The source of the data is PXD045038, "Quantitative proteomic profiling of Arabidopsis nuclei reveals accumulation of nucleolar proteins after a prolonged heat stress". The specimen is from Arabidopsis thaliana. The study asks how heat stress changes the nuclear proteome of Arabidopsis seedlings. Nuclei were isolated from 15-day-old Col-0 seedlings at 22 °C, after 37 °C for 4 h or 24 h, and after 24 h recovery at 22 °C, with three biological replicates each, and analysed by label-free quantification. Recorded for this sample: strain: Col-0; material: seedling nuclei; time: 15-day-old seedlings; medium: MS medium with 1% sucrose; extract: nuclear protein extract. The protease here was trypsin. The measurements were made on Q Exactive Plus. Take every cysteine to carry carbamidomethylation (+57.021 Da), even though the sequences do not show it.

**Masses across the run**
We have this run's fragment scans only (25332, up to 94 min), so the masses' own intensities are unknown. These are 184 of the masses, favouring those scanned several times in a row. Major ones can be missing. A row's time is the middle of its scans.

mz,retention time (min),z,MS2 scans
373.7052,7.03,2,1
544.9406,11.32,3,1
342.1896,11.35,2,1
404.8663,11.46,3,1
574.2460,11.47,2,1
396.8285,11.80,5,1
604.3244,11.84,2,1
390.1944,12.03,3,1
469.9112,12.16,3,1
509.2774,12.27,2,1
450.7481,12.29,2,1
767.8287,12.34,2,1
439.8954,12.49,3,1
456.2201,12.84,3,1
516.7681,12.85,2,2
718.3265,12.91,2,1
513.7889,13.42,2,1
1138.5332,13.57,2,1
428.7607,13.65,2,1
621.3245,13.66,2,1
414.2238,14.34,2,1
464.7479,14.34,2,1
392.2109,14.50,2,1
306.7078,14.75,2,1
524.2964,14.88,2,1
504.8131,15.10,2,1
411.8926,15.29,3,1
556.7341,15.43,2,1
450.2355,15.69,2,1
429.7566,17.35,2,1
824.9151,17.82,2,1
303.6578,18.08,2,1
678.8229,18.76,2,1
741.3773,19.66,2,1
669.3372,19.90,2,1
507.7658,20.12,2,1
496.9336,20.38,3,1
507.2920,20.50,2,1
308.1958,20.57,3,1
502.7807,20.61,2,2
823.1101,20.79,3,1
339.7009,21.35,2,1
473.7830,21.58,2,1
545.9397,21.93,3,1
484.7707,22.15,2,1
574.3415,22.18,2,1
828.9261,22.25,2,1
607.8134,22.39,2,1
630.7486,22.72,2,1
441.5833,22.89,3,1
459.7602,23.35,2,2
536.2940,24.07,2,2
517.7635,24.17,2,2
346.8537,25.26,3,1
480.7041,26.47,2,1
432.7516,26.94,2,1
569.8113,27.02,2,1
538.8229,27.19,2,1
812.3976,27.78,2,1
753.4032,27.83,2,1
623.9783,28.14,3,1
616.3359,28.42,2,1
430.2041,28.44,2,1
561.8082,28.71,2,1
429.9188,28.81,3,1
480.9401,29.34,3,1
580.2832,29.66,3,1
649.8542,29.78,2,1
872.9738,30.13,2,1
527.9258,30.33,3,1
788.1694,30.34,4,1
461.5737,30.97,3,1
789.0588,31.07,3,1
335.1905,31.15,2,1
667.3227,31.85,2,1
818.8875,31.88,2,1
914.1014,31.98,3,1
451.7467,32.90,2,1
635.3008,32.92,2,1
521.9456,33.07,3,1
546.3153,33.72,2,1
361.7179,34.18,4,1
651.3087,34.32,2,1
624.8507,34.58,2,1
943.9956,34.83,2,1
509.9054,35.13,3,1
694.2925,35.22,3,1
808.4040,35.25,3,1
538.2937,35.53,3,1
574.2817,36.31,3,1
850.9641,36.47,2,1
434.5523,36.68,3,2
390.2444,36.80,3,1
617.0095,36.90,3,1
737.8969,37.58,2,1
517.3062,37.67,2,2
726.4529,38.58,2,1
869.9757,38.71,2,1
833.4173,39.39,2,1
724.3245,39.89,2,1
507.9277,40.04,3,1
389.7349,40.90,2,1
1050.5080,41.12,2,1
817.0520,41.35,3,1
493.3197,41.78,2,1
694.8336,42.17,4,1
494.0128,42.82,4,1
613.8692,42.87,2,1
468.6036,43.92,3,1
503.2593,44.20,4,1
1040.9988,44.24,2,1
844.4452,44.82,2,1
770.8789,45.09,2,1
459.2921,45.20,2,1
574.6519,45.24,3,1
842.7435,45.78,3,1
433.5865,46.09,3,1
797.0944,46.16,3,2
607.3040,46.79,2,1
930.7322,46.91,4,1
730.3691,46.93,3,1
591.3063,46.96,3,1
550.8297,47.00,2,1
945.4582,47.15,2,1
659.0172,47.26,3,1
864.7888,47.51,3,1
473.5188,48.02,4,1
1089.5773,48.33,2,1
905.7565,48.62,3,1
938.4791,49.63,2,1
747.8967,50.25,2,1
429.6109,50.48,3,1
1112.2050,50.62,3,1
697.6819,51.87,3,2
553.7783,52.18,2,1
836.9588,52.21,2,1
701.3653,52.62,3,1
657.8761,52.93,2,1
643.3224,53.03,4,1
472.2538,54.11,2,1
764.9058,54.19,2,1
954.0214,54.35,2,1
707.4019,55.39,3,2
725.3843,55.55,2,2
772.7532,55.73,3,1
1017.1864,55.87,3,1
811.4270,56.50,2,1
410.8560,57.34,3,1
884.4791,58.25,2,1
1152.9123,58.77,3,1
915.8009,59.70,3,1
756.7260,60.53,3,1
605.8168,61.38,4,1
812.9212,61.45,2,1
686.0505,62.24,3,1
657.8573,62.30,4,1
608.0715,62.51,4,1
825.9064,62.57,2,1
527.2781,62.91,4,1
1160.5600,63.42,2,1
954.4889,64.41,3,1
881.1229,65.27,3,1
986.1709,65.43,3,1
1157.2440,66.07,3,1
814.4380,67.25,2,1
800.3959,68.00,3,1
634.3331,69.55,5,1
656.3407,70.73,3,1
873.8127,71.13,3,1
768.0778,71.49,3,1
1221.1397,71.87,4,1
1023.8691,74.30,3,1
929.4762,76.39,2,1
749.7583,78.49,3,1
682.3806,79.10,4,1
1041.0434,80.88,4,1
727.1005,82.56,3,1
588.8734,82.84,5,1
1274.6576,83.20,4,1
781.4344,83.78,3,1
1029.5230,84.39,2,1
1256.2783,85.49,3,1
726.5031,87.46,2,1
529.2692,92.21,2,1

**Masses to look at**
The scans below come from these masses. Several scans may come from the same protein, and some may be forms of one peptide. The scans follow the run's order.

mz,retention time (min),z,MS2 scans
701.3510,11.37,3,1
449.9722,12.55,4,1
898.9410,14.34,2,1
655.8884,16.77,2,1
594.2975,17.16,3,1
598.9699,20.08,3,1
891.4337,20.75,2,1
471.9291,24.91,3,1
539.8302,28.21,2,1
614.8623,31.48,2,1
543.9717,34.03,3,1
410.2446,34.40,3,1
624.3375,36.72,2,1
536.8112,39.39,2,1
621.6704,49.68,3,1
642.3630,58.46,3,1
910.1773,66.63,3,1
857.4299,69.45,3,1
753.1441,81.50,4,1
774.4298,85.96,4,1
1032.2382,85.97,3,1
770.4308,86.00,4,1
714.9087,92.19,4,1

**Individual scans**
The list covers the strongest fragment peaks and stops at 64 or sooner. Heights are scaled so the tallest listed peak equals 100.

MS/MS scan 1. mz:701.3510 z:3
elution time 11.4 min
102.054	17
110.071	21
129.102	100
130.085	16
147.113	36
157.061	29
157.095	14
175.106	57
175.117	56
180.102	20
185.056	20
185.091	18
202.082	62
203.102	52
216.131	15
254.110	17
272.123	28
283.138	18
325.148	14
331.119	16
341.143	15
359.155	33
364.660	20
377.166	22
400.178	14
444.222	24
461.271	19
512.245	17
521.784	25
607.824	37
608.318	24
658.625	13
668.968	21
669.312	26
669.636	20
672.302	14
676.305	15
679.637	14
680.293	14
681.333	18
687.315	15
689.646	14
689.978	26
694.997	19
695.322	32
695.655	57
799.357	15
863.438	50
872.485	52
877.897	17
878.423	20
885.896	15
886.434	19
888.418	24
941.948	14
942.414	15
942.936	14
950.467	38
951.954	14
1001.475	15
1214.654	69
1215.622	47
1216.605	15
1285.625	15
Candidate: unknown

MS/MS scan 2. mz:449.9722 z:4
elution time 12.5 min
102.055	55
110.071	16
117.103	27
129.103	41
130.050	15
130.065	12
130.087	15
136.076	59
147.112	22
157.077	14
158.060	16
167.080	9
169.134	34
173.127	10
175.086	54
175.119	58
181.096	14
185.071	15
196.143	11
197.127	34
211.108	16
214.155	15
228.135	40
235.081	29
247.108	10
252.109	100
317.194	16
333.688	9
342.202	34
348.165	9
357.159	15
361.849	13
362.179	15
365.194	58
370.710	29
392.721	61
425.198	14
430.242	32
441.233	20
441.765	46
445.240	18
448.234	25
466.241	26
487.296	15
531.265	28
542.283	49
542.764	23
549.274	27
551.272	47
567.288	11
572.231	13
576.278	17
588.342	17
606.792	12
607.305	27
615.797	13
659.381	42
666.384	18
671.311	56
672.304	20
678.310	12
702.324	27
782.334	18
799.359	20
Candidate: NHITTEW[Oxidation]DTPRPSAR
Estimated probability: 0.75
Protein: (S)-2-hydroxy-acid oxidase (AT9943_LOCUS11023, A0A7G2EKV9), if the peptide is right
Interpreted peaks:
| m/z | ion |
|---|---|
| 252.109 | b2 |
| 392.721 | y7^2 |
| 175.119 | y1 |
| 365.194 | b3 |
| 102.055 | Imm-E |
| 551.272 | y9^2 |
| 342.202 | y6^2 |
| 430.242 | y4 |
| 235.081 | b2-NH3 |
| 549.274 | b5-H2O |
| 466.241 | b4 |
| 448.234 | b4-H2O |
| 542.764 | y9-NH3^2 |
| 441.233 | y8-H2O^2 |
| 110.071 | Imm-H |
| 615.797 | y10^2 |
| 606.792 | y10-H2O^2 |
| 567.288 | b5 |
| 333.688 | y6-NH3^2 |
| 348.165 | b3-NH3 |

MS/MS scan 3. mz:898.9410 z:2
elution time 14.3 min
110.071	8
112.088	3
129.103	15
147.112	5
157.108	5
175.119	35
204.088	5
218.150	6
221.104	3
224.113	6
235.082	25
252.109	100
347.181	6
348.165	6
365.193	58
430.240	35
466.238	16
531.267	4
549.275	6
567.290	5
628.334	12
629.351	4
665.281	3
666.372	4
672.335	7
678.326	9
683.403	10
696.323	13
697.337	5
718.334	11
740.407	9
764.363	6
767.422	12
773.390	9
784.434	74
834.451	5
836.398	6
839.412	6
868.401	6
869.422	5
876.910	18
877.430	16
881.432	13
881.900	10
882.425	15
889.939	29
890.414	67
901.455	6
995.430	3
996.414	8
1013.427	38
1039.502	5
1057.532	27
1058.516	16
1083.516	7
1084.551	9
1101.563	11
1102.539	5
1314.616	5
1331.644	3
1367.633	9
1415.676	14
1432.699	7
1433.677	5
Candidate: NHITTEW[Oxidation]DTPRPSAR
Estimated probability: 0.70
Protein: (S)-2-hydroxy-acid oxidase (AT9943_LOCUS11023, A0A7G2EKV9), if the peptide is right
Interpreted peaks:
| m/z | ion |
|---|---|
| 252.109 | b2 |
| 784.434 | y7 |
| 890.414 | p-NH3^2 |
| 365.193 | b3 |
| 1013.427 | b8 |
| 175.119 | y1 |
| 430.240 | y4 |
| 889.939 | p-H2O^2 |
| 235.082 | b2-NH3 |
| 466.238 | b4 |
| 1415.676 | y12-NH3 |
| 696.323 | b6 |
| 767.422 | y7-NH3 |
| 1101.563 | y9 |
| 683.403 | y6 |
| 678.326 | b6-H2O |
| 1367.633 | b11 |
| 773.390 | y13^2 |
| 996.414 | b8-NH3 |
| 110.071 | Imm-H |
| 1432.699 | y12 |
| 1083.516 | y9-H2O |
| 549.275 | b5-H2O |
| 347.181 | b3-H2O |
| 348.165 | b3-NH3 |
| 224.113 | a2 |
| 1314.616 | y11-NH3 |
| 567.290 | b5 |
| 157.108 | y1-H2O |
| 666.372 | y6-NH3 |
| 1331.644 | y11 |
| 112.088 | Imm-R-NH3 |
| 995.430 | b8-H2O |

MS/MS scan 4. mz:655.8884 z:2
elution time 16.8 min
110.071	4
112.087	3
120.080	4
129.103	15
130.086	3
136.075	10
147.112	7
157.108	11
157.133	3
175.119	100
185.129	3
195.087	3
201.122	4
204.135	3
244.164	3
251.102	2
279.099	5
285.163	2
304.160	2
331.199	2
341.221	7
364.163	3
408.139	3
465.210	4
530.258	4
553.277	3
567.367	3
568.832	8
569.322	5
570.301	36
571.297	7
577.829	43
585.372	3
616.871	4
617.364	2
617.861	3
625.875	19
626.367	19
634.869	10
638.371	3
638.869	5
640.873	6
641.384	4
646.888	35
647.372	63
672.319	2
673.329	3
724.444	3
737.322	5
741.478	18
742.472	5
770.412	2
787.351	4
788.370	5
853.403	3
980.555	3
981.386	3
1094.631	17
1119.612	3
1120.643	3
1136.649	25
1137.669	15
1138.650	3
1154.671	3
Candidate: RQAVDISPLRR
Estimated probability: 0.99
Protein: Small ribosomal subunit protein uS7z (RPS5A, Q9ZUT9) (or a close relative)
Interpreted peaks:
| m/z | ion |
|---|---|
| 175.119 | y1 |
| 647.372 | p-NH3^2 |
| 577.829 | y10^2 |
| 570.301 | b5 |
| 646.888 | p-H2O^2 |
| 1136.649 | b10 |
| 741.478 | y6 |
| 157.108 | y1-H2O |
| 568.832 | b10^2 |
| 569.322 | y10-NH3^2 |
| 201.122 | internal-IS |
| 112.087 | Imm-R-NH3 |
| 1119.612 | b10-NH3 |
| 724.444 | y6-NH3 |
| 980.555 | b9 |
| 1154.671 | y10 |
| 553.277 | b5-NH3 |
| 285.163 | b2 |
| 770.412 | b7 |

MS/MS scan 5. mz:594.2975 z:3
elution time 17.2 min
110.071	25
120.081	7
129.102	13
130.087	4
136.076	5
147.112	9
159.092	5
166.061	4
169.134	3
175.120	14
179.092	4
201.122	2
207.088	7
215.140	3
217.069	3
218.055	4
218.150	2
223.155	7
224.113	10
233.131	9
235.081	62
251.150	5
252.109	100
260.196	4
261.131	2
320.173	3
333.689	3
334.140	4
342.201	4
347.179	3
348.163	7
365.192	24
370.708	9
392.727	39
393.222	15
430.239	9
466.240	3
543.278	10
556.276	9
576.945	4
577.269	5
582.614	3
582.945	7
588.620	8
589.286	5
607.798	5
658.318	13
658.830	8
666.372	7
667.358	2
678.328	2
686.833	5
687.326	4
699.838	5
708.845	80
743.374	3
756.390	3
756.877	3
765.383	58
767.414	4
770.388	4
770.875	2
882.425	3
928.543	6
Candidate: NHITTEWDTPRPSAR
Estimated probability: 0.99
Protein: (S)-2-hydroxy-acid oxidase (AT9943_LOCUS11023, A0A7G2EKV9)
Interpreted peaks:
| m/z | ion |
|---|---|
| 252.109 | b2 |
| 708.845 | y12^2 |
| 235.081 | b2-NH3 |
| 765.383 | y13^2 |
| 392.727 | y7^2 |
| 110.071 | Imm-H |
| 365.192 | b3 |
| 175.120 | y1 |
| 658.318 | y11^2 |
| 224.113 | a2 |
| 543.278 | y9^2 |
| 556.276 | y14^3 |
| 430.239 | y4 |
| 588.620 | p-NH3^3 |
| 666.372 | y6-NH3 |
| 223.155 | internal-HI-CO |
| 348.163 | b3-NH3 |
| 699.838 | y12-H2O^2 |
| 607.798 | y10^2 |
| 251.150 | internal-HI |
| 159.092 | Imm-W |
| 767.414 | y7-NH3 |
| 342.201 | y6^2 |
| 347.179 | b3-H2O |
| 756.390 | y13-H2O^2 |
| 466.240 | b4 |
| 215.140 | internal-IT |
| 333.689 | y6-NH3^2 |
| 756.877 | y13-NH3^2 |
| 678.328 | b6-H2O |

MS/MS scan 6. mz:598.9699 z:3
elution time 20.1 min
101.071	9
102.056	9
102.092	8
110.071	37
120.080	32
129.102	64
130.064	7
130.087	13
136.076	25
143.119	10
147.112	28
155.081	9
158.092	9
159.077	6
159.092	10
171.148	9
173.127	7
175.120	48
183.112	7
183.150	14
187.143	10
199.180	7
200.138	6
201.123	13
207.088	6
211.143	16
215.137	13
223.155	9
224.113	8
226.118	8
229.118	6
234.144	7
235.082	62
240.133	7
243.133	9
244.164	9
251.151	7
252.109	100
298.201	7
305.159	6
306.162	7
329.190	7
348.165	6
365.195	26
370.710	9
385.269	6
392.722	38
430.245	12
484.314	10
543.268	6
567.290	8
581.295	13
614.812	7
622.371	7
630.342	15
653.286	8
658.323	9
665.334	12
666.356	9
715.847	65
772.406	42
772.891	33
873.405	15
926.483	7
Relative to scan 5, the neutral mass is about 14.02 Da heavier. Recurring here: that scan's b2, b3, y1, y4, y7^2 and y9^2. Shifted by that mass, divided by the ion's charge: scan 5's y10^2 to 614.812, y11^2 to 665.334, y12^2 to 715.847, y13^2 to 772.406.
Candidate: NHITTE[Methyl]WDTPRPSAR
Estimated probability: 0.75
Other candidates: NHITTEWD[Methyl]TPRPSAR [0.10]
Protein: (S)-2-hydroxy-acid oxidase (AT9943_LOCUS11023, A0A7G2EKV9)
Interpreted peaks for the leading candidate:
| m/z | ion |
|---|---|
| 252.109 | b2 |
| 715.847 | y12^2 |
| 235.082 | b2-NH3 |
| 175.120 | y1 |
| 772.406 | y13^2 |
| 392.722 | y7^2 |
| 110.071 | Imm-H |
| 365.195 | b3 |
| 430.245 | y4 |
| 665.334 | y11^2 |
| 159.092 | Imm-W |
| 666.356 | y6-NH3 |
| 158.092 | y1-NH3 |
| 223.155 | internal-HI-CO |
| 224.113 | a2 |
| 567.290 | b5 |
| 251.151 | internal-HI |
| 614.812 | y10^2 |
| 159.077 | internal-SA |
| 348.165 | b3-NH3 |
| 543.268 | y9^2 |

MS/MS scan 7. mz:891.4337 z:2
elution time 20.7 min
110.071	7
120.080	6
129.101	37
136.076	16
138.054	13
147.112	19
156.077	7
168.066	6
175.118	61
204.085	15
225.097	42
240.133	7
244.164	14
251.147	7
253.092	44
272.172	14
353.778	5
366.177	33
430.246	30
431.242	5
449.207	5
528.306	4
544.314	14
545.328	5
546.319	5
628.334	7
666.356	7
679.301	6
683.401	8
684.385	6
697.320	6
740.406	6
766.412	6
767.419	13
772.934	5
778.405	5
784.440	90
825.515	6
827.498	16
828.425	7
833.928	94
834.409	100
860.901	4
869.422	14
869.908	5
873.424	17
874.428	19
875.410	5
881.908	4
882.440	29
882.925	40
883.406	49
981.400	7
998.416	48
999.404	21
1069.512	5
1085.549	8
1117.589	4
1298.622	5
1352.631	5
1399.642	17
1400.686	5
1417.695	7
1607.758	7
Compared with scan 5, this peptide measures about 0.98 Da heavier. The peaks in common include scan 5's y1 and y4. Moved by the same mass: that scan's b2 to 253.092, b3 to 366.177.
Candidate: N[Deamidated]HITTEWDTPRPSAR
Estimated probability: 0.99
Protein: (S)-2-hydroxy-acid oxidase (AT9943_LOCUS11023, A0A7G2EKV9)
Interpreted peaks:
| m/z | ion |
|---|---|
| 833.928 | y14^2 |
| 784.440 | y7 |
| 175.118 | y1 |
| 883.406 | b7 |
| 998.416 | b8 |
| 253.092 | b2 |
| 225.097 | a2 |
| 882.925 | p-NH3^2 |
| 366.177 | b3 |
| 430.246 | y4 |
| 882.440 | p-H2O^2 |
| 1399.642 | y12-NH3 |
| 767.419 | y7-NH3 |
| 1085.549 | y9 |
| 683.401 | y6 |
| 666.356 | y6-NH3 |
| 981.400 | b8-NH3 |
| 110.071 | Imm-H |
| 1607.758 | b14 |
| 679.301 | b6-H2O |
| 697.320 | b6 |
| 1352.631 | b11 |
| 1298.622 | y11-NH3 |
| 449.207 | b4-H2O |

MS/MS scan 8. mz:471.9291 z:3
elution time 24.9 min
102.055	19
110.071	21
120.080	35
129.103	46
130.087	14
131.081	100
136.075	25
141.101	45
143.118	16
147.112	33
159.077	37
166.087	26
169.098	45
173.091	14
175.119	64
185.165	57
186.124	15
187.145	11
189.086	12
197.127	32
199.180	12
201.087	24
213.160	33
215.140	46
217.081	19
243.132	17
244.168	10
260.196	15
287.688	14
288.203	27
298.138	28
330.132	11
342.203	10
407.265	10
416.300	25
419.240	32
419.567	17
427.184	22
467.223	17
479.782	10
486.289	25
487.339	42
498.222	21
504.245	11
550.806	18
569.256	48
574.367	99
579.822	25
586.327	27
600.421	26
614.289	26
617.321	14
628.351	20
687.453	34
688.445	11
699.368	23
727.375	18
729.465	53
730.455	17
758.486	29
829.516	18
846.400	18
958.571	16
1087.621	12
Candidate: ELGEANAEIKALR
Estimated probability: 0.98
Protein: Microtubule-associated protein 70-2 (MAP70.2, Q8L7S4)
Interpreted peaks:
| m/z | ion |
|---|---|
| 175.119 | y1 |
| 729.465 | y6 |
| 215.140 | a2 |
| 487.339 | y4 |
| 586.327 | y11^2 |
| 288.203 | y2 |
| 614.289 | b6 |
| 600.421 | y5 |
| 102.055 | a1 |
| 243.132 | b2 |
| 244.168 | y4^2 |

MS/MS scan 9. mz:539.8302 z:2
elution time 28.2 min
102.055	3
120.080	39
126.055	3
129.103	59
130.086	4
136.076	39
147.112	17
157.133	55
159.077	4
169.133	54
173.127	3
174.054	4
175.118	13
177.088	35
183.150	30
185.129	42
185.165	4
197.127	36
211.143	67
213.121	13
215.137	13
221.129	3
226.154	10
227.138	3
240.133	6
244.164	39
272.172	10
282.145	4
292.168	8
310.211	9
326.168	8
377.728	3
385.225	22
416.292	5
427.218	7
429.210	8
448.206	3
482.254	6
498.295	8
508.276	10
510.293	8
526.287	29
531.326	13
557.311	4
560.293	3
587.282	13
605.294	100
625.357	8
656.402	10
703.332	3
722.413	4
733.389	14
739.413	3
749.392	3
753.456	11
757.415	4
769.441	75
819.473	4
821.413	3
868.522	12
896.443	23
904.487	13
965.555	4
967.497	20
Candidate: no confident match

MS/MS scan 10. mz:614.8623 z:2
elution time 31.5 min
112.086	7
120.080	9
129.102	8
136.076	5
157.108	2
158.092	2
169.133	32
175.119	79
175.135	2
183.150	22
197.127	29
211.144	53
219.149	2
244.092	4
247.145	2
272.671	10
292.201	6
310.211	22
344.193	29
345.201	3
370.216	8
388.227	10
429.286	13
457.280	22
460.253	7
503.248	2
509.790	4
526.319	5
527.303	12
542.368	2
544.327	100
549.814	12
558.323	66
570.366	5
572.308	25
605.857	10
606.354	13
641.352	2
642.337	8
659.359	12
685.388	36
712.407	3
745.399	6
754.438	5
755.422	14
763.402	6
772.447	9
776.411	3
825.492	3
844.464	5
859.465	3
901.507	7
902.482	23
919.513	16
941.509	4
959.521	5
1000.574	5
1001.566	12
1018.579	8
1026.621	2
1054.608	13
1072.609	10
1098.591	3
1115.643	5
Candidate: IPVFLDGGVRR
Estimated probability: 0.99
Protein: (S)-2-hydroxy-acid oxidase (AT9943_LOCUS11023, A0A7G2EKV9) (or a close relative)
Interpreted peaks:
| m/z | ion |
|---|---|
| 544.327 | y5 |
| 175.119 | y1 |
| 558.323 | y10^2 |
| 211.144 | b2 |
| 685.388 | b6 |
| 169.133 | internal-PV-CO |
| 197.127 | internal-PV |
| 572.308 | internal-PVFLD |
| 902.482 | y8-NH3 |
| 457.280 | b4 |
| 183.150 | a2 |
| 310.211 | b3 |
| 919.513 | y8 |
| 755.422 | y7-NH3 |
| 606.354 | p-NH3^2 |
| 1054.608 | b10 |
| 429.286 | a4 |
| 527.303 | y5-NH3 |
| 1001.566 | y9-NH3 |
| 659.359 | y6 |
| 549.814 | y10-NH3^2 |
| 605.857 | p-H2O^2 |
| 272.671 | y5^2 |
| 772.447 | y7 |
| 120.080 | Imm-F |
| 642.337 | y6-NH3 |
| 1018.579 | y9 |
| 112.086 | Imm-R-NH3 |
| 901.507 | y8-H2O |
| 460.253 | y8^2 |
| 292.201 | b3-H2O |
| 1000.574 | y9-H2O |
| 754.438 | y7-H2O |
| 1115.643 | y10 |
| 570.366 | b5 |
| 509.790 | y9^2 |
| 1098.591 | y10-NH3 |
| 542.368 | a5 |
| 641.352 | y6-H2O |
| 247.145 | internal-VF |
| 158.092 | y1-NH3 |
| 219.149 | internal-VF-CO |
| 157.108 | y1-H2O |

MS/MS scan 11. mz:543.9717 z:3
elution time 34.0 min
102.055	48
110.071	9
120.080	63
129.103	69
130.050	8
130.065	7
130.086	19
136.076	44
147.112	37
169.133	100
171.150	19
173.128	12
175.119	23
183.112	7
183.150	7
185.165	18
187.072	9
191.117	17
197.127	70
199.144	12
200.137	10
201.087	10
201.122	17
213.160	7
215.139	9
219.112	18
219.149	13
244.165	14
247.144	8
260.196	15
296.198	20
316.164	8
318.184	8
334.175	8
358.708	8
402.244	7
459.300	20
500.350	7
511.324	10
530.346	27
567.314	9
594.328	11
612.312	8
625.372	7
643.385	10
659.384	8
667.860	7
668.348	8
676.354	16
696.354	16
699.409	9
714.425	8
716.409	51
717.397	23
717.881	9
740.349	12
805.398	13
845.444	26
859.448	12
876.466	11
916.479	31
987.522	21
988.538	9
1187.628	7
Candidate: PVVFSLAAEGEAGVRK
Estimated probability: 0.99
Protein: (S)-2-hydroxy-acid oxidase (AT9943_LOCUS11023, A0A7G2EKV9)
Interpreted peaks:
| m/z | ion |
|---|---|
| 169.133 | a2 |
| 197.127 | b2 |
| 129.103 | y1-H2O |
| 120.080 | Imm-F |
| 716.409 | y7 |
| 102.055 | Imm-E |
| 147.112 | y1 |
| 916.479 | y9 |
| 530.346 | y5 |
| 845.444 | y8 |
| 717.397 | y14^2 |
| 987.522 | y10 |
| 296.198 | b3 |
| 459.300 | y4 |
| 171.150 | internal-VV-CO |
| 130.086 | y1-NH3 |
| 201.122 | internal-SL |
| 219.149 | internal-VF-CO |
| 173.128 | internal-SL-CO |
| 199.144 | internal-VV |
| 594.328 | y12^2 |
| 643.385 | b6 |
| 201.087 | internal-AE |
| 187.072 | internal-EG |
| 659.384 | y6 |
| 334.175 | internal-VFS |
| 714.425 | b7 |
| 358.708 | y7^2 |
| 316.164 | internal-VFS-H2O |
| 247.144 | internal-VF |
| 1187.628 | y12 |
| 667.860 | y13^2 |
| 183.112 | internal-SL-H2O |
| 625.372 | b6-H2O |

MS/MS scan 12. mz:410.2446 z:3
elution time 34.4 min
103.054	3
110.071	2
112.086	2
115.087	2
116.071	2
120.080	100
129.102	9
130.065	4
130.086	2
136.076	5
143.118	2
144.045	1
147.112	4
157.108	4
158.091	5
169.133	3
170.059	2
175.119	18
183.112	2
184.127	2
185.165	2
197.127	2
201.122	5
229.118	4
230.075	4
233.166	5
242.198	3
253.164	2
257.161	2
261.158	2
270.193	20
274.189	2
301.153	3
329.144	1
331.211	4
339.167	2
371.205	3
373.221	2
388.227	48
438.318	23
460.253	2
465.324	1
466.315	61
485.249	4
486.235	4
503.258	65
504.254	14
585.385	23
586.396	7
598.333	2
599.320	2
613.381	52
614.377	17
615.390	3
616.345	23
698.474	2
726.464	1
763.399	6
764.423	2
Candidate: RIPVFLDGGVR
Estimated probability: 0.99
Protein: (S)-2-hydroxy-acid oxidase (AT9943_LOCUS11023, A0A7G2EKV9) (or a close relative)
Interpreted peaks:
| m/z | ion |
|---|---|
| 120.080 | Imm-F |
| 503.258 | y5 |
| 466.315 | b4 |
| 613.381 | b5 |
| 388.227 | y4 |
| 585.385 | a5 |
| 438.318 | a4 |
| 616.345 | y6 |
| 270.193 | b2 |
| 175.119 | y1 |
| 763.399 | y7 |
| 201.122 | internal-LD-CO |
| 233.166 | internal-FL-CO |
| 158.091 | y1-NH3 |
| 331.211 | y3 |
| 157.108 | y1-H2O |
| 229.118 | internal-LD |
| 485.249 | y5-H2O |
| 486.235 | y5-NH3 |
| 371.205 | y4-NH3 |
| 242.198 | a2 |
| 169.133 | internal-PV-CO |
| 257.161 | y2-NH3 |
| 598.333 | y6-H2O |
| 112.086 | Imm-R-NH3 |
| 698.474 | a6 |
| 197.127 | internal-PV |
| 274.189 | y2 |
| 599.320 | y6-NH3 |
| 261.158 | internal-FL |
| 184.127 | b3^2 |
| 253.164 | b2-NH3 |
| 726.464 | b6 |
| 329.144 | internal-DGGV |

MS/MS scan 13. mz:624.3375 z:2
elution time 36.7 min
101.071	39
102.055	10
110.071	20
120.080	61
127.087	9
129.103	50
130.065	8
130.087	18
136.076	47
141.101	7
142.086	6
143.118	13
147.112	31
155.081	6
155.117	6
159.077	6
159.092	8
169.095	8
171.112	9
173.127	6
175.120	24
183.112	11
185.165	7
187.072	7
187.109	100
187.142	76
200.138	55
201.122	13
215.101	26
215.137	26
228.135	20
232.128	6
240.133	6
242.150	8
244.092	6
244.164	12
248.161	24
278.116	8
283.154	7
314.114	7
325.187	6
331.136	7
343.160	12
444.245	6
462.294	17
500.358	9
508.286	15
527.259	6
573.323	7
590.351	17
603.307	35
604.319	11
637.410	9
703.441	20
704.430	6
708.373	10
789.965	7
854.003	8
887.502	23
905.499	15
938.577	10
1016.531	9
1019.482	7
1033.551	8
Candidate: DVQW[Oxidation]LQTITK
Estimated probability: 0.90
Protein: (S)-2-hydroxy-acid oxidase (AT9943_LOCUS11023, A0A7G2EKV9)
Interpreted peaks:
| m/z | ion |
|---|---|
| 187.109 | a2 |
| 129.103 | y1-H2O |
| 101.071 | Imm-Q |
| 147.112 | y1 |
| 215.101 | b2 |
| 248.161 | y2 |
| 887.502 | y7-H2O |
| 703.441 | y6 |
| 130.087 | y1-NH3 |
| 590.351 | y5 |
| 462.294 | y4 |
| 508.286 | y8-H2O^2 |
| 905.499 | y7 |
| 343.160 | b3 |
| 1016.531 | y8-NH3 |
| 159.092 | Imm-W |
| 1033.551 | y8 |
| 573.323 | y5-NH3 |
| 444.245 | y7-H2O^2 |

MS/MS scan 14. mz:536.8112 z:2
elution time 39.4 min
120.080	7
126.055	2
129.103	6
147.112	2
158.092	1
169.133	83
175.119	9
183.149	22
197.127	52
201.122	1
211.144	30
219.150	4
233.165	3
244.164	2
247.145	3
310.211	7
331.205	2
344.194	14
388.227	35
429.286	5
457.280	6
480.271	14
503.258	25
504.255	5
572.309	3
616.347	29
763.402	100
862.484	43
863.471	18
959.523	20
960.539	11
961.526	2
Relative to scan 10, the neutral mass is about 156.10 Da lighter. Shared peaks include that scan's b2, b3, b4 and y1. Shifted by that mass: that scan's y5 to 388.227 (y4 here), y6 to 503.258 (y5 here), y7 to 616.347 (y6 here), y8 to 763.402 (y7 here), y9 to 862.484 (y8 here).
Candidate: IPVFLDGGVR
Estimated probability: 0.99
Protein: (S)-2-hydroxy-acid oxidase (AT9943_LOCUS11023, A0A7G2EKV9) (or a close relative)
Interpreted peaks:
| m/z | ion |
|---|---|
| 763.402 | y7 |
| 169.133 | internal-PV-CO |
| 197.127 | internal-PV |
| 862.484 | y8 |
| 388.227 | y4 |
| 211.144 | b2 |
| 616.347 | y6 |
| 503.258 | y5 |
| 183.149 | a2 |
| 959.523 | y9 |
| 344.194 | internal-PVF |
| 480.271 | y9^2 |
| 175.119 | y1 |
| 120.080 | Imm-F |
| 310.211 | b3 |
| 457.280 | b4 |
| 429.286 | a4 |
| 219.150 | internal-VF-CO |
| 247.145 | internal-VF |
| 572.309 | internal-PVFLD |
| 331.205 | y3 |
| 158.092 | y1-NH3 |

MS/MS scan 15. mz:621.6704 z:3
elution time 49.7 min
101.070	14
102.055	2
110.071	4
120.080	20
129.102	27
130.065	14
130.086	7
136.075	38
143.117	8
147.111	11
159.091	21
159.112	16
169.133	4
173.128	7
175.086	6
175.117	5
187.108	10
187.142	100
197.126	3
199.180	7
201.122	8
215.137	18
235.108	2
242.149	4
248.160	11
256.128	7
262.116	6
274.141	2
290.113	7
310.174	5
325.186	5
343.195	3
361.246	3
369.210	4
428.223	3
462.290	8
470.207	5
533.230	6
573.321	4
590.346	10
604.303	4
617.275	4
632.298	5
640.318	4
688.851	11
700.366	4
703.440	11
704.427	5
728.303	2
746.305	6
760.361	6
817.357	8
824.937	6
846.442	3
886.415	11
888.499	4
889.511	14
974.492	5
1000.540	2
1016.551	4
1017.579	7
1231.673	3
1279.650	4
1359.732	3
Compared with scan 13, this peptide measures about 615.33 Da heavier. Shared peaks include scan 13's y1, y2, y4, y5 and y6.
Candidate: TLSW[Oxidation]KDVQWLQTITK
Estimated probability: 0.70
Protein: (S)-2-hydroxy-acid oxidase (AT9943_LOCUS11023, A0A7G2EKV9), if the peptide is right
Interpreted peaks:
| m/z | ion |
|---|---|
| 187.142 | a2 |
| 129.102 | y1-H2O |
| 159.091 | Imm-W |
| 215.137 | b2 |
| 101.070 | Imm-Q |
| 889.511 | y7 |
| 248.160 | y2 |
| 703.440 | y6 |
| 147.111 | y1 |
| 590.346 | y5 |
| 201.122 | internal-LS |
| 462.290 | y4 |
| 290.113 | internal-SW[Oxidation] |
| 1017.579 | y8 |
| 173.128 | internal-LS-CO |
| 130.086 | y1-NH3 |
| 824.937 | y13^2 |
| 262.116 | internal-SW[Oxidation]-CO |
| 974.492 | b8 |
| 242.149 | internal-LQ |
| 573.321 | y5-NH3 |
| 197.126 | b2-H2O |
| 343.195 | internal-KDV |
| 846.442 | b7 |
| 1231.673 | y10 |
| 361.246 | y3 |
| 1000.540 | y8-NH3 |

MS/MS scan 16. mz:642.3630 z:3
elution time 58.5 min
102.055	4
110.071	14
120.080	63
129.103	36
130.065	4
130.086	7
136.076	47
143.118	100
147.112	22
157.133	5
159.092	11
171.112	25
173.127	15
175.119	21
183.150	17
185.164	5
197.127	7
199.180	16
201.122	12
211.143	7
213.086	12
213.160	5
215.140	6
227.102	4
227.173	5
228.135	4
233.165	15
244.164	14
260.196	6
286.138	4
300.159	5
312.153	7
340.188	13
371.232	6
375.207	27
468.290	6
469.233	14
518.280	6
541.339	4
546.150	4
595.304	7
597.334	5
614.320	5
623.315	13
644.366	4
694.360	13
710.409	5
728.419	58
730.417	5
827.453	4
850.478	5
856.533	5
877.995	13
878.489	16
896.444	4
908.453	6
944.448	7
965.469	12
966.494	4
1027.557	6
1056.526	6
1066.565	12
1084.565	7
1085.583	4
Candidate: GITLRPPDFSIPLEELK
Estimated probability: 0.99
Protein: DIS3-like exonuclease 2 (AT9943_LOCUS5762, A0A7G2E6X0)
Interpreted peaks:
| m/z | ion |
|---|---|
| 143.118 | a2 |
| 120.080 | Imm-F |
| 728.419 | y6 |
| 129.103 | y1-H2O |
| 171.112 | b2 |
| 147.112 | y1 |
| 183.150 | internal-IP-CO |
| 878.489 | y15^2+i |
| 173.127 | internal-SI-CO |
| 244.164 | a3 |
| 877.995 | y15^2 |
| 1066.565 | b10-H2O |
| 201.122 | internal-SI |
| 213.086 | internal-PD |
| 211.143 | internal-IP |
| 1084.565 | b10 |
| 130.086 | y1-NH3 |
| 197.127 | internal-IT-H2O |
| 215.140 | internal-IT |
| 260.196 | y2 |
| 468.290 | internal-TLRP |
| 371.232 | y3-H2O |
| 518.280 | y4 |
| 710.409 | y6-H2O |
| 850.478 | b8 |
| 102.055 | Imm-E |
| 827.453 | y14^2 |
| 541.339 | b5 |

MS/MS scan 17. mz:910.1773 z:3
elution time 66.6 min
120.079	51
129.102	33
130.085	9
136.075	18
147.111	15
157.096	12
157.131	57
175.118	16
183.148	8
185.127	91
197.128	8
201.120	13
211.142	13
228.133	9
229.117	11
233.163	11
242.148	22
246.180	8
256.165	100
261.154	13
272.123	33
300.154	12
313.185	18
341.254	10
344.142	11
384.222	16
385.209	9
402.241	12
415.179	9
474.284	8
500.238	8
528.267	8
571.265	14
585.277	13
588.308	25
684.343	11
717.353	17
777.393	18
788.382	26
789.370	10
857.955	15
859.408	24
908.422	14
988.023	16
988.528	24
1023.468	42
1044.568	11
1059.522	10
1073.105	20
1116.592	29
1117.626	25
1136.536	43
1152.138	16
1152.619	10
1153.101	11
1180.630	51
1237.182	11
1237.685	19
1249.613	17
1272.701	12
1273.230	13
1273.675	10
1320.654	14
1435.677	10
Candidate: ALALGASGIFIGRPVVFSLAAEGEAGVR
Estimated probability: 0.99
Protein: (S)-2-hydroxy-acid oxidase (AT9943_LOCUS11023, A0A7G2EKV9)
Interpreted peaks:
| m/z | ion |
|---|---|
| 256.165 | b3 |
| 185.127 | b2 |
| 157.131 | a2 |
| 1180.630 | y24^2 |
| 120.079 | Imm-F |
| 272.123 | internal-AAE |
| 129.102 | internal-GV-CO |
| 1116.592 | y22^2 |
| 788.382 | y8 |
| 588.308 | y6 |
| 859.408 | y9 |
| 988.528 | y19^2+i |
| 242.148 | internal-ALG |
| 1073.105 | y21^2 |
| 1237.685 | y25^2+i |
| 313.185 | internal-ALGA |
| 717.353 | y7 |
| 988.023 | y19^2 |
| 175.118 | y1 |
| 1152.138 | y23^2 |
| 857.955 | y17^2 |
| 201.120 | internal-SL |
| 1272.701 | y26^2 |
| 157.096 | internal-GV |
| 402.241 | y4 |
| 1044.568 | y20^2 |
| 1237.182 | y25^2 |
| 1059.522 | y11 |
| 228.133 | internal-AGV |
| 385.209 | internal-LAAE |
| 197.128 | internal-PV |

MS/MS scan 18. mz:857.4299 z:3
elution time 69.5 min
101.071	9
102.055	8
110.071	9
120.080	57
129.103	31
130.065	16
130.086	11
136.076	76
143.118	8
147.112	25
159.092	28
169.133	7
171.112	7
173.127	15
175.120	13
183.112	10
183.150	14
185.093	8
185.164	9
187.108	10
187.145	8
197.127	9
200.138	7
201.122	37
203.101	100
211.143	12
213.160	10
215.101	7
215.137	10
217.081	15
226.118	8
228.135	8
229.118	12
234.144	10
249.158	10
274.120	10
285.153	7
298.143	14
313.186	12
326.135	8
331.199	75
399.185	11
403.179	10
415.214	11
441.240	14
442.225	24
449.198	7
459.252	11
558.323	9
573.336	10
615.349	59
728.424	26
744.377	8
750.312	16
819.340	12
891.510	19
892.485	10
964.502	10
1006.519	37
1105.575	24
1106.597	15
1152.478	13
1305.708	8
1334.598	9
Candidate: WSFDDVSVTDISLVDYIGVQPSK
Estimated probability: 0.99
Protein: Small ribosomal subunit protein uS7z (RPS5A, Q9ZUT9)
Interpreted peaks:
| m/z | ion |
|---|---|
| 136.076 | Imm-Y |
| 331.199 | y3 |
| 615.349 | y6 |
| 120.080 | Imm-F |
| 1006.519 | y9 |
| 201.122 | internal-VT |
| 129.103 | y1-H2O |
| 159.092 | Imm-W |
| 728.424 | y7 |
| 147.112 | y1 |
| 1105.575 | y10 |
| 442.225 | y4-NH3 |
| 891.510 | y8 |
| 750.312 | b6 |
| 217.081 | internal-TD |
| 173.127 | internal-VT-CO |
| 441.240 | y4-H2O |
| 1152.478 | b10 |
| 229.118 | internal-DI |
| 313.186 | y3-H2O |
| 819.340 | b7-H2O |
| 130.086 | y1-NH3 |
| 459.252 | y4 |
| 213.160 | internal-LV |
| 183.112 | internal-VT-H2O |
| 187.108 | internal-VS |
| 234.144 | y2 |
| 403.179 | b3-H2O |
| 274.120 | b2 |
| 185.164 | internal-LV-CO |
| 1334.598 | b12-H2O |
| 101.071 | Imm-Q |
| 558.323 | y5 |
| 228.135 | internal-VQ |
| 185.093 | internal-PS |
| 226.118 | internal-QP |
| 1305.708 | y12 |
| 143.118 | internal-IG-CO |
| 171.112 | internal-IG |
| 285.153 | internal-GVQ |
| 215.101 | internal-DV |
| 200.138 | internal-VQ-CO |

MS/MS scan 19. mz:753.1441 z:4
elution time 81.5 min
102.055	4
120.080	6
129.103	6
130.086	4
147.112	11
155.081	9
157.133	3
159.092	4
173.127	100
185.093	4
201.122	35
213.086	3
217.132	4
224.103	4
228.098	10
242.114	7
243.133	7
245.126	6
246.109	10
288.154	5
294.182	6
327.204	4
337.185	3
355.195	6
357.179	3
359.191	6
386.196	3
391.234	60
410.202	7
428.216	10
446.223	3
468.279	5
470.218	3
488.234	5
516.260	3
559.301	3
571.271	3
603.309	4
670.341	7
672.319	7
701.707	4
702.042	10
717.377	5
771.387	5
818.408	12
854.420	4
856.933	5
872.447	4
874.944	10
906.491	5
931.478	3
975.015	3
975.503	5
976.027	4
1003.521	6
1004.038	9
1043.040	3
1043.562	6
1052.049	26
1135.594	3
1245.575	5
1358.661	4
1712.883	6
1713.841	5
Candidate: no reliable match

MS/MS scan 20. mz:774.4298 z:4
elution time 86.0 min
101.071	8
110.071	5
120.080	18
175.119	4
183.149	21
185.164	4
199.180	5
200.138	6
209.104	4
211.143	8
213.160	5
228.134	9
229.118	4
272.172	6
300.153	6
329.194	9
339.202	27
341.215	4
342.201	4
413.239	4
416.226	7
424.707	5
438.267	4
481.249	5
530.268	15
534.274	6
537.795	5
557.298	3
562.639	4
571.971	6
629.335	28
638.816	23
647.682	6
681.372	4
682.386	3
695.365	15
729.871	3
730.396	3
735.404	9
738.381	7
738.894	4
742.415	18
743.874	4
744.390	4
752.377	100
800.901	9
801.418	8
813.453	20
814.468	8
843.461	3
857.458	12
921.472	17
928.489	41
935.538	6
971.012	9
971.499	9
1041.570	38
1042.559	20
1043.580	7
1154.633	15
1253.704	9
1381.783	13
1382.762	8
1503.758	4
Candidate: HAM[Oxidation]EIIHLLSDLNPIQVIIDAIVNSGPR
Estimated probability: 0.99
Protein: Small ribosomal subunit protein uS7z (RPS5A, Q9ZUT9) (or a close relative)
Interpreted peaks:
| m/z | ion |
|---|---|
| 752.377 | b13^2 |
| 928.489 | y9 |
| 1041.570 | y10 |
| 629.335 | y6 |
| 339.202 | internal-PIQ |
| 638.816 | b11^2 |
| 183.149 | internal-PI-CO |
| 813.453 | y8 |
| 742.415 | y7 |
| 921.472 | b16^2 |
| 530.268 | y5 |
| 1154.633 | y11 |
| 695.365 | b12^2 |
| 1381.783 | y13 |
| 857.458 | b15^2 |
| 971.012 | b17^2 |
| 329.194 | y3 |
| 800.901 | b14^2 |
| 1253.704 | y12 |
| 228.134 | internal-LN |
| 211.143 | internal-PI |
| 101.071 | Imm-Q |
| 416.226 | y4 |
| 534.274 | b14^3 |
| 200.138 | internal-LN-CO |
| 300.153 | internal-IDA |
| 272.172 | y2 |
| 571.971 | b15^3 |
| 647.682 | b17^3 |
| 110.071 | Imm-H |
| 537.795 | b9^2 |
| 481.249 | b8^2 |
| 424.707 | b7^2 |
| 213.160 | internal-VI |
| 743.874 | b13-NH3^2 |
| 175.119 | y1 |
| 185.164 | internal-VI-CO |
| 1503.758 | b13 |
| 342.201 | internal-IID |
| 209.104 | b2 |
| 229.118 | internal-DL |
| 413.239 | internal-IIDA |
| 682.386 | y13-H2O^2 |

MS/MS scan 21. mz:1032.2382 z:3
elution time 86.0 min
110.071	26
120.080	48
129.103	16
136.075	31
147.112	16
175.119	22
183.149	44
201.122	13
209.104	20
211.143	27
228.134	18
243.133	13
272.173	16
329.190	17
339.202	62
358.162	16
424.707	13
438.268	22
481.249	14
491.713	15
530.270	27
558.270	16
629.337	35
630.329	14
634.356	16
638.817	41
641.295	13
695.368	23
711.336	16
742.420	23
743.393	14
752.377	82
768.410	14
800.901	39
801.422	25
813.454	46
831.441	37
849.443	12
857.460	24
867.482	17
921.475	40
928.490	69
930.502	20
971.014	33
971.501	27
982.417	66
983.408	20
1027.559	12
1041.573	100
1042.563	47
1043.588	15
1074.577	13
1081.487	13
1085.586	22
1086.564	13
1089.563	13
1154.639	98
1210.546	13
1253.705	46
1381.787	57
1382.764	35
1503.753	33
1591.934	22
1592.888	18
Same neutral mass as scan 20, at another charge and at about the same time. Recurring here: that scan's y6, y7, y8, y9, y10, y11, y12 and y13.
Candidate: HAM[Oxidation]EIIHLLSDLNPIQVIIDAIVNSGPR
Estimated probability: 0.90
Protein: Small ribosomal subunit protein uS7z (RPS5A, Q9ZUT9) (or a close relative)
Interpreted peaks:
| m/z | ion |
|---|---|
| 1041.573 | y10 |
| 1154.639 | y11 |
| 752.377 | b13^2 |
| 928.490 | y9 |
| 339.202 | internal-PIQ |
| 1381.787 | y13 |
| 1253.705 | y12 |
| 813.454 | y8 |
| 183.149 | internal-PI-CO |
| 638.817 | b11^2 |
| 921.475 | b16^2 |
| 800.901 | b14^2 |
| 629.337 | y6 |
| 1503.753 | b13 |
| 971.014 | b17^2 |
| 530.270 | y5 |
| 211.143 | internal-PI |
| 110.071 | Imm-H |
| 857.460 | b15^2 |
| 742.420 | y7 |
| 695.368 | b12^2 |
| 175.119 | y1 |
| 1591.934 | y15 |
| 438.268 | internal-LNPI |
| 209.104 | b2 |
| 228.134 | internal-LN |
| 329.190 | y3 |
| 272.173 | y2 |
| 711.336 | b6 |
| 481.249 | b8^2 |
| 743.393 | b13-H2O^2 |
| 424.707 | b7^2 |
| 1074.577 | b9 |
| 201.122 | internal-LS |
| 243.133 | internal-EI |
| 1027.559 | b18^2 |

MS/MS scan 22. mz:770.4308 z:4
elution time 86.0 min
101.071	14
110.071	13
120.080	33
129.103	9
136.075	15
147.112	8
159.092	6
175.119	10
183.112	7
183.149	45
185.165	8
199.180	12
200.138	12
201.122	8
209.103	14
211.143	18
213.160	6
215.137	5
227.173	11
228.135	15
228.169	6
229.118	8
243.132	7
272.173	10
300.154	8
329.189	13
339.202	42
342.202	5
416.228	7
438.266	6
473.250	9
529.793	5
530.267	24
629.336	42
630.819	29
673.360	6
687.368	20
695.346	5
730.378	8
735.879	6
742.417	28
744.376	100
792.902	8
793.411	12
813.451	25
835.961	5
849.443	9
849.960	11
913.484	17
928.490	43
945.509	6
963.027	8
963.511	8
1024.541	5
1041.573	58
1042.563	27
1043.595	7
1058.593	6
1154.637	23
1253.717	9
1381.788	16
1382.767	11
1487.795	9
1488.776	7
Against scan 20, this peptide measures about 16.00 Da lighter. Shared peaks include that scan's y6, y7, y8, y9, y10, y11, y12 and y13. Moved by the same mass, divided by the ion's charge: scan 20's b8^2 to 473.250, b9^2 to 529.793, b11^2 to 630.819, b12^2 to 687.368, b13^2 to 744.376.
Candidate: HAMEIIHLLSDLNPIQVIIDAIVNSGPR
Estimated probability: 0.99
Protein: Small ribosomal subunit protein uS7z (RPS5A, Q9ZUT9) (or a close relative)
Interpreted peaks:
| m/z | ion |
|---|---|
| 744.376 | b13^2 |
| 1041.573 | y10 |
| 183.149 | internal-PI-CO |
| 928.490 | y9 |
| 629.336 | y6 |
| 339.202 | internal-PIQ |
| 630.819 | b11^2 |
| 742.417 | y7 |
| 813.451 | y8 |
| 530.267 | y5 |
| 1154.637 | y11 |
| 687.368 | b12^2 |
| 211.143 | internal-PI |
| 913.484 | b16^2 |
| 1381.788 | y13 |
| 228.135 | internal-LN |
| 209.103 | b2 |
| 101.071 | Imm-Q |
| 329.189 | y3 |
| 110.071 | Imm-H |
| 199.180 | internal-II-CO |
| 200.138 | internal-LN-CO |
| 793.411 | b14^2+i |
| 227.173 | internal-II |
| 175.119 | y1 |
| 272.173 | y2 |
| 1253.717 | y12 |
| 473.250 | b8^2 |
| 849.443 | b15^2 |
| 1487.795 | b13 |
| 792.902 | b14^2 |
| 963.027 | b17^2 |
| 185.165 | internal-VI-CO |
| 229.118 | internal-DL |
| 201.122 | internal-LS |
| 300.154 | internal-IDA |
| 416.228 | y4 |
| 243.132 | internal-EI |
| 183.112 | internal-LS-H2O |
| 945.509 | b8 |
| 735.879 | b13-NH3^2 |
| 1058.593 | b9 |
| 213.160 | internal-VI |
| 695.346 | b6 |
| 529.793 | b9^2 |
| 1024.541 | y10-NH3 |
| 342.202 | internal-IID |
| 215.137 | internal-EI-CO |

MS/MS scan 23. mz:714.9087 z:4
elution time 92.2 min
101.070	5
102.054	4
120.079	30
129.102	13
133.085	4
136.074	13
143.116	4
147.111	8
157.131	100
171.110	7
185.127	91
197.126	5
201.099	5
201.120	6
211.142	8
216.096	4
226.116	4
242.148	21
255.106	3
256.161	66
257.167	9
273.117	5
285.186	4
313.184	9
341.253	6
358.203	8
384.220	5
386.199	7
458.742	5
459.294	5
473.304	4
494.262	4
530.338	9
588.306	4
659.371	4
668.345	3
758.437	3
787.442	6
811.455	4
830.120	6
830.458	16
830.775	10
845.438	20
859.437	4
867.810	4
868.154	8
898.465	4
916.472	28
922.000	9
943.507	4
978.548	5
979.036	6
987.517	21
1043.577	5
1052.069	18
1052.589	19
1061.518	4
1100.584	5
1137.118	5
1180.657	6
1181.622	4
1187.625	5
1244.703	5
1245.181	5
Compared with scan 17, the neutral mass is about 128.10 Da heavier. Shared peaks include that scan's b2 and b3. Moved by the same mass: that scan's y4 to 530.338 (y5 here), y7 to 845.438 (y8 here), y8 to 916.472 (y9 here), y9 to 987.517 (y10 here), y11 to 1187.625 (y12 here).
Candidate: ALALGASGIFIGRPVVFSLAAEGEAGVRK
Estimated probability: 0.99
Protein: (S)-2-hydroxy-acid oxidase (AT9943_LOCUS11023, A0A7G2EKV9)
Interpreted peaks:
| m/z | ion |
|---|---|
| 157.131 | a2 |
| 185.127 | b2 |
| 256.161 | b3 |
| 120.079 | Imm-F |
| 916.472 | y9 |
| 242.148 | internal-ALG |
| 987.517 | y10 |
| 845.438 | y8 |
| 1052.069 | y20^2 |
| 830.458 | y25^3+i |
| 129.102 | y1-H2O |
| 313.184 | internal-ALGA |
| 922.000 | y18^2 |
| 530.338 | y5 |
| 147.111 | y1 |
| 171.110 | internal-LG |
| 787.442 | y23^3 |
| 830.120 | y25^3 |
| 1180.657 | y23^2 |
| 201.120 | internal-SL |
| 1187.625 | y12 |
| 459.294 | y4 |
| 1244.703 | y25^2 |
| 978.548 | y19^2 |
| 458.742 | y9^2 |
| 1137.118 | y22^2 |
| 273.117 | internal-GASG |
| 1100.584 | y11 |
| 197.126 | internal-PV |
| 1043.577 | y20-NH3^2 |
| 143.116 | internal-LG-CO |
| 659.371 | y6 |
| 494.262 | y10^2 |
| 898.465 | y9-H2O |
| 216.096 | internal-GAS |
| 867.810 | y26^3 |
| 102.054 | Imm-E |
| 758.437 | y22^3 |

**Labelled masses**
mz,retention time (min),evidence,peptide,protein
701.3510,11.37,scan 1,unlabelled,-
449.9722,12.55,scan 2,NHITTEW[Oxidation]DTPRPSAR (uncertain),"(S)-2-hydroxy-acid oxidase (A0A7G2EKV9), if the peptide is right"
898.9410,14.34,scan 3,NHITTEW[Oxidation]DTPRPSAR (uncertain),"(S)-2-hydroxy-acid oxidase (A0A7G2EKV9), if the peptide is right"
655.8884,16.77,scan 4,RQAVDISPLRR,RPS5A (or a close relative)
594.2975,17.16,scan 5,NHITTEWDTPRPSAR,(S)-2-hydroxy-acid oxidase (A0A7G2EKV9)
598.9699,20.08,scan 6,NHITTE[Methyl]WDTPRPSAR (site uncertain),(S)-2-hydroxy-acid oxidase (A0A7G2EKV9)
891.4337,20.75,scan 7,N[Deamidated]HITTEWDTPRPSAR,(S)-2-hydroxy-acid oxidase (A0A7G2EKV9)
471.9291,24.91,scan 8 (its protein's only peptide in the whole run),ELGEANAEIKALR,MAP70.2 (rests on one peptide)
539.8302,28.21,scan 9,unlabelled,-
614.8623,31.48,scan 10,IPVFLDGGVRR,(S)-2-hydroxy-acid oxidase (A0A7G2EKV9) (or a close relative)
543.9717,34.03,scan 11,PVVFSLAAEGEAGVRK,(S)-2-hydroxy-acid oxidase (A0A7G2EKV9)
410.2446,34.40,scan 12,RIPVFLDGGVR,(S)-2-hydroxy-acid oxidase (A0A7G2EKV9) (or a close relative)
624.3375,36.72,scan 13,DVQW[Oxidation]LQTITK,(S)-2-hydroxy-acid oxidase (A0A7G2EKV9)
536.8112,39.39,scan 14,IPVFLDGGVR,(S)-2-hydroxy-acid oxidase (A0A7G2EKV9) (or a close relative)
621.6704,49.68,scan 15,TLSW[Oxidation]KDVQWLQTITK (uncertain),"(S)-2-hydroxy-acid oxidase (A0A7G2EKV9), if the peptide is right"
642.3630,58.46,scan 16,GITLRPPDFSIPLEELK,DIS3-like exonuclease 2 (A0A7G2E6X0)
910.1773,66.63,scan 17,ALALGASGIFIGRPVVFSLAAEGEAGVR,(S)-2-hydroxy-acid oxidase (A0A7G2EKV9)
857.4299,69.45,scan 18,WSFDDVSVTDISLVDYIGVQPSK,RPS5A
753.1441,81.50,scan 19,unlabelled,-
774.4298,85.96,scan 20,HAM[Oxidation]EIIHLLSDLNPIQVIIDAIVNSGPR,RPS5A (or a close relative)
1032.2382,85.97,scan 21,HAM[Oxidation]EIIHLLSDLNPIQVIIDAIVNSGPR,RPS5A (or a close relative)
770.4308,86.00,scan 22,HAMEIIHLLSDLNPIQVIIDAIVNSGPR,RPS5A (or a close relative)
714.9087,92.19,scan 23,ALALGASGIFIGRPVVFSLAAEGEAGVRK,(S)-2-hydroxy-acid oxidase (A0A7G2EKV9)

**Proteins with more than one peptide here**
- Scans 4, 18, 20, 21 and 22: 3 peptides of Small ribosomal subunit protein uS7z (RPS5A, Q9ZUT9). These scans cover residues 25-47, 98-125 and 139-149 of its 207 residues. 2 of the peptides could also come from a close relative.
- Scans 5, 6, 7, 10, 11, 12, 13, 14, 17 and 23: 8 peptides of (S)-2-hydroxy-acid oxidase (AT9943_LOCUS11023, A0A7G2EKV9). These scans cover residues 592-601, 656-667, 674-702 and 729-743 of its 744 residues. 3 of the peptides could also come from a close relative. Scans 2, 3 and 15 may belong here too.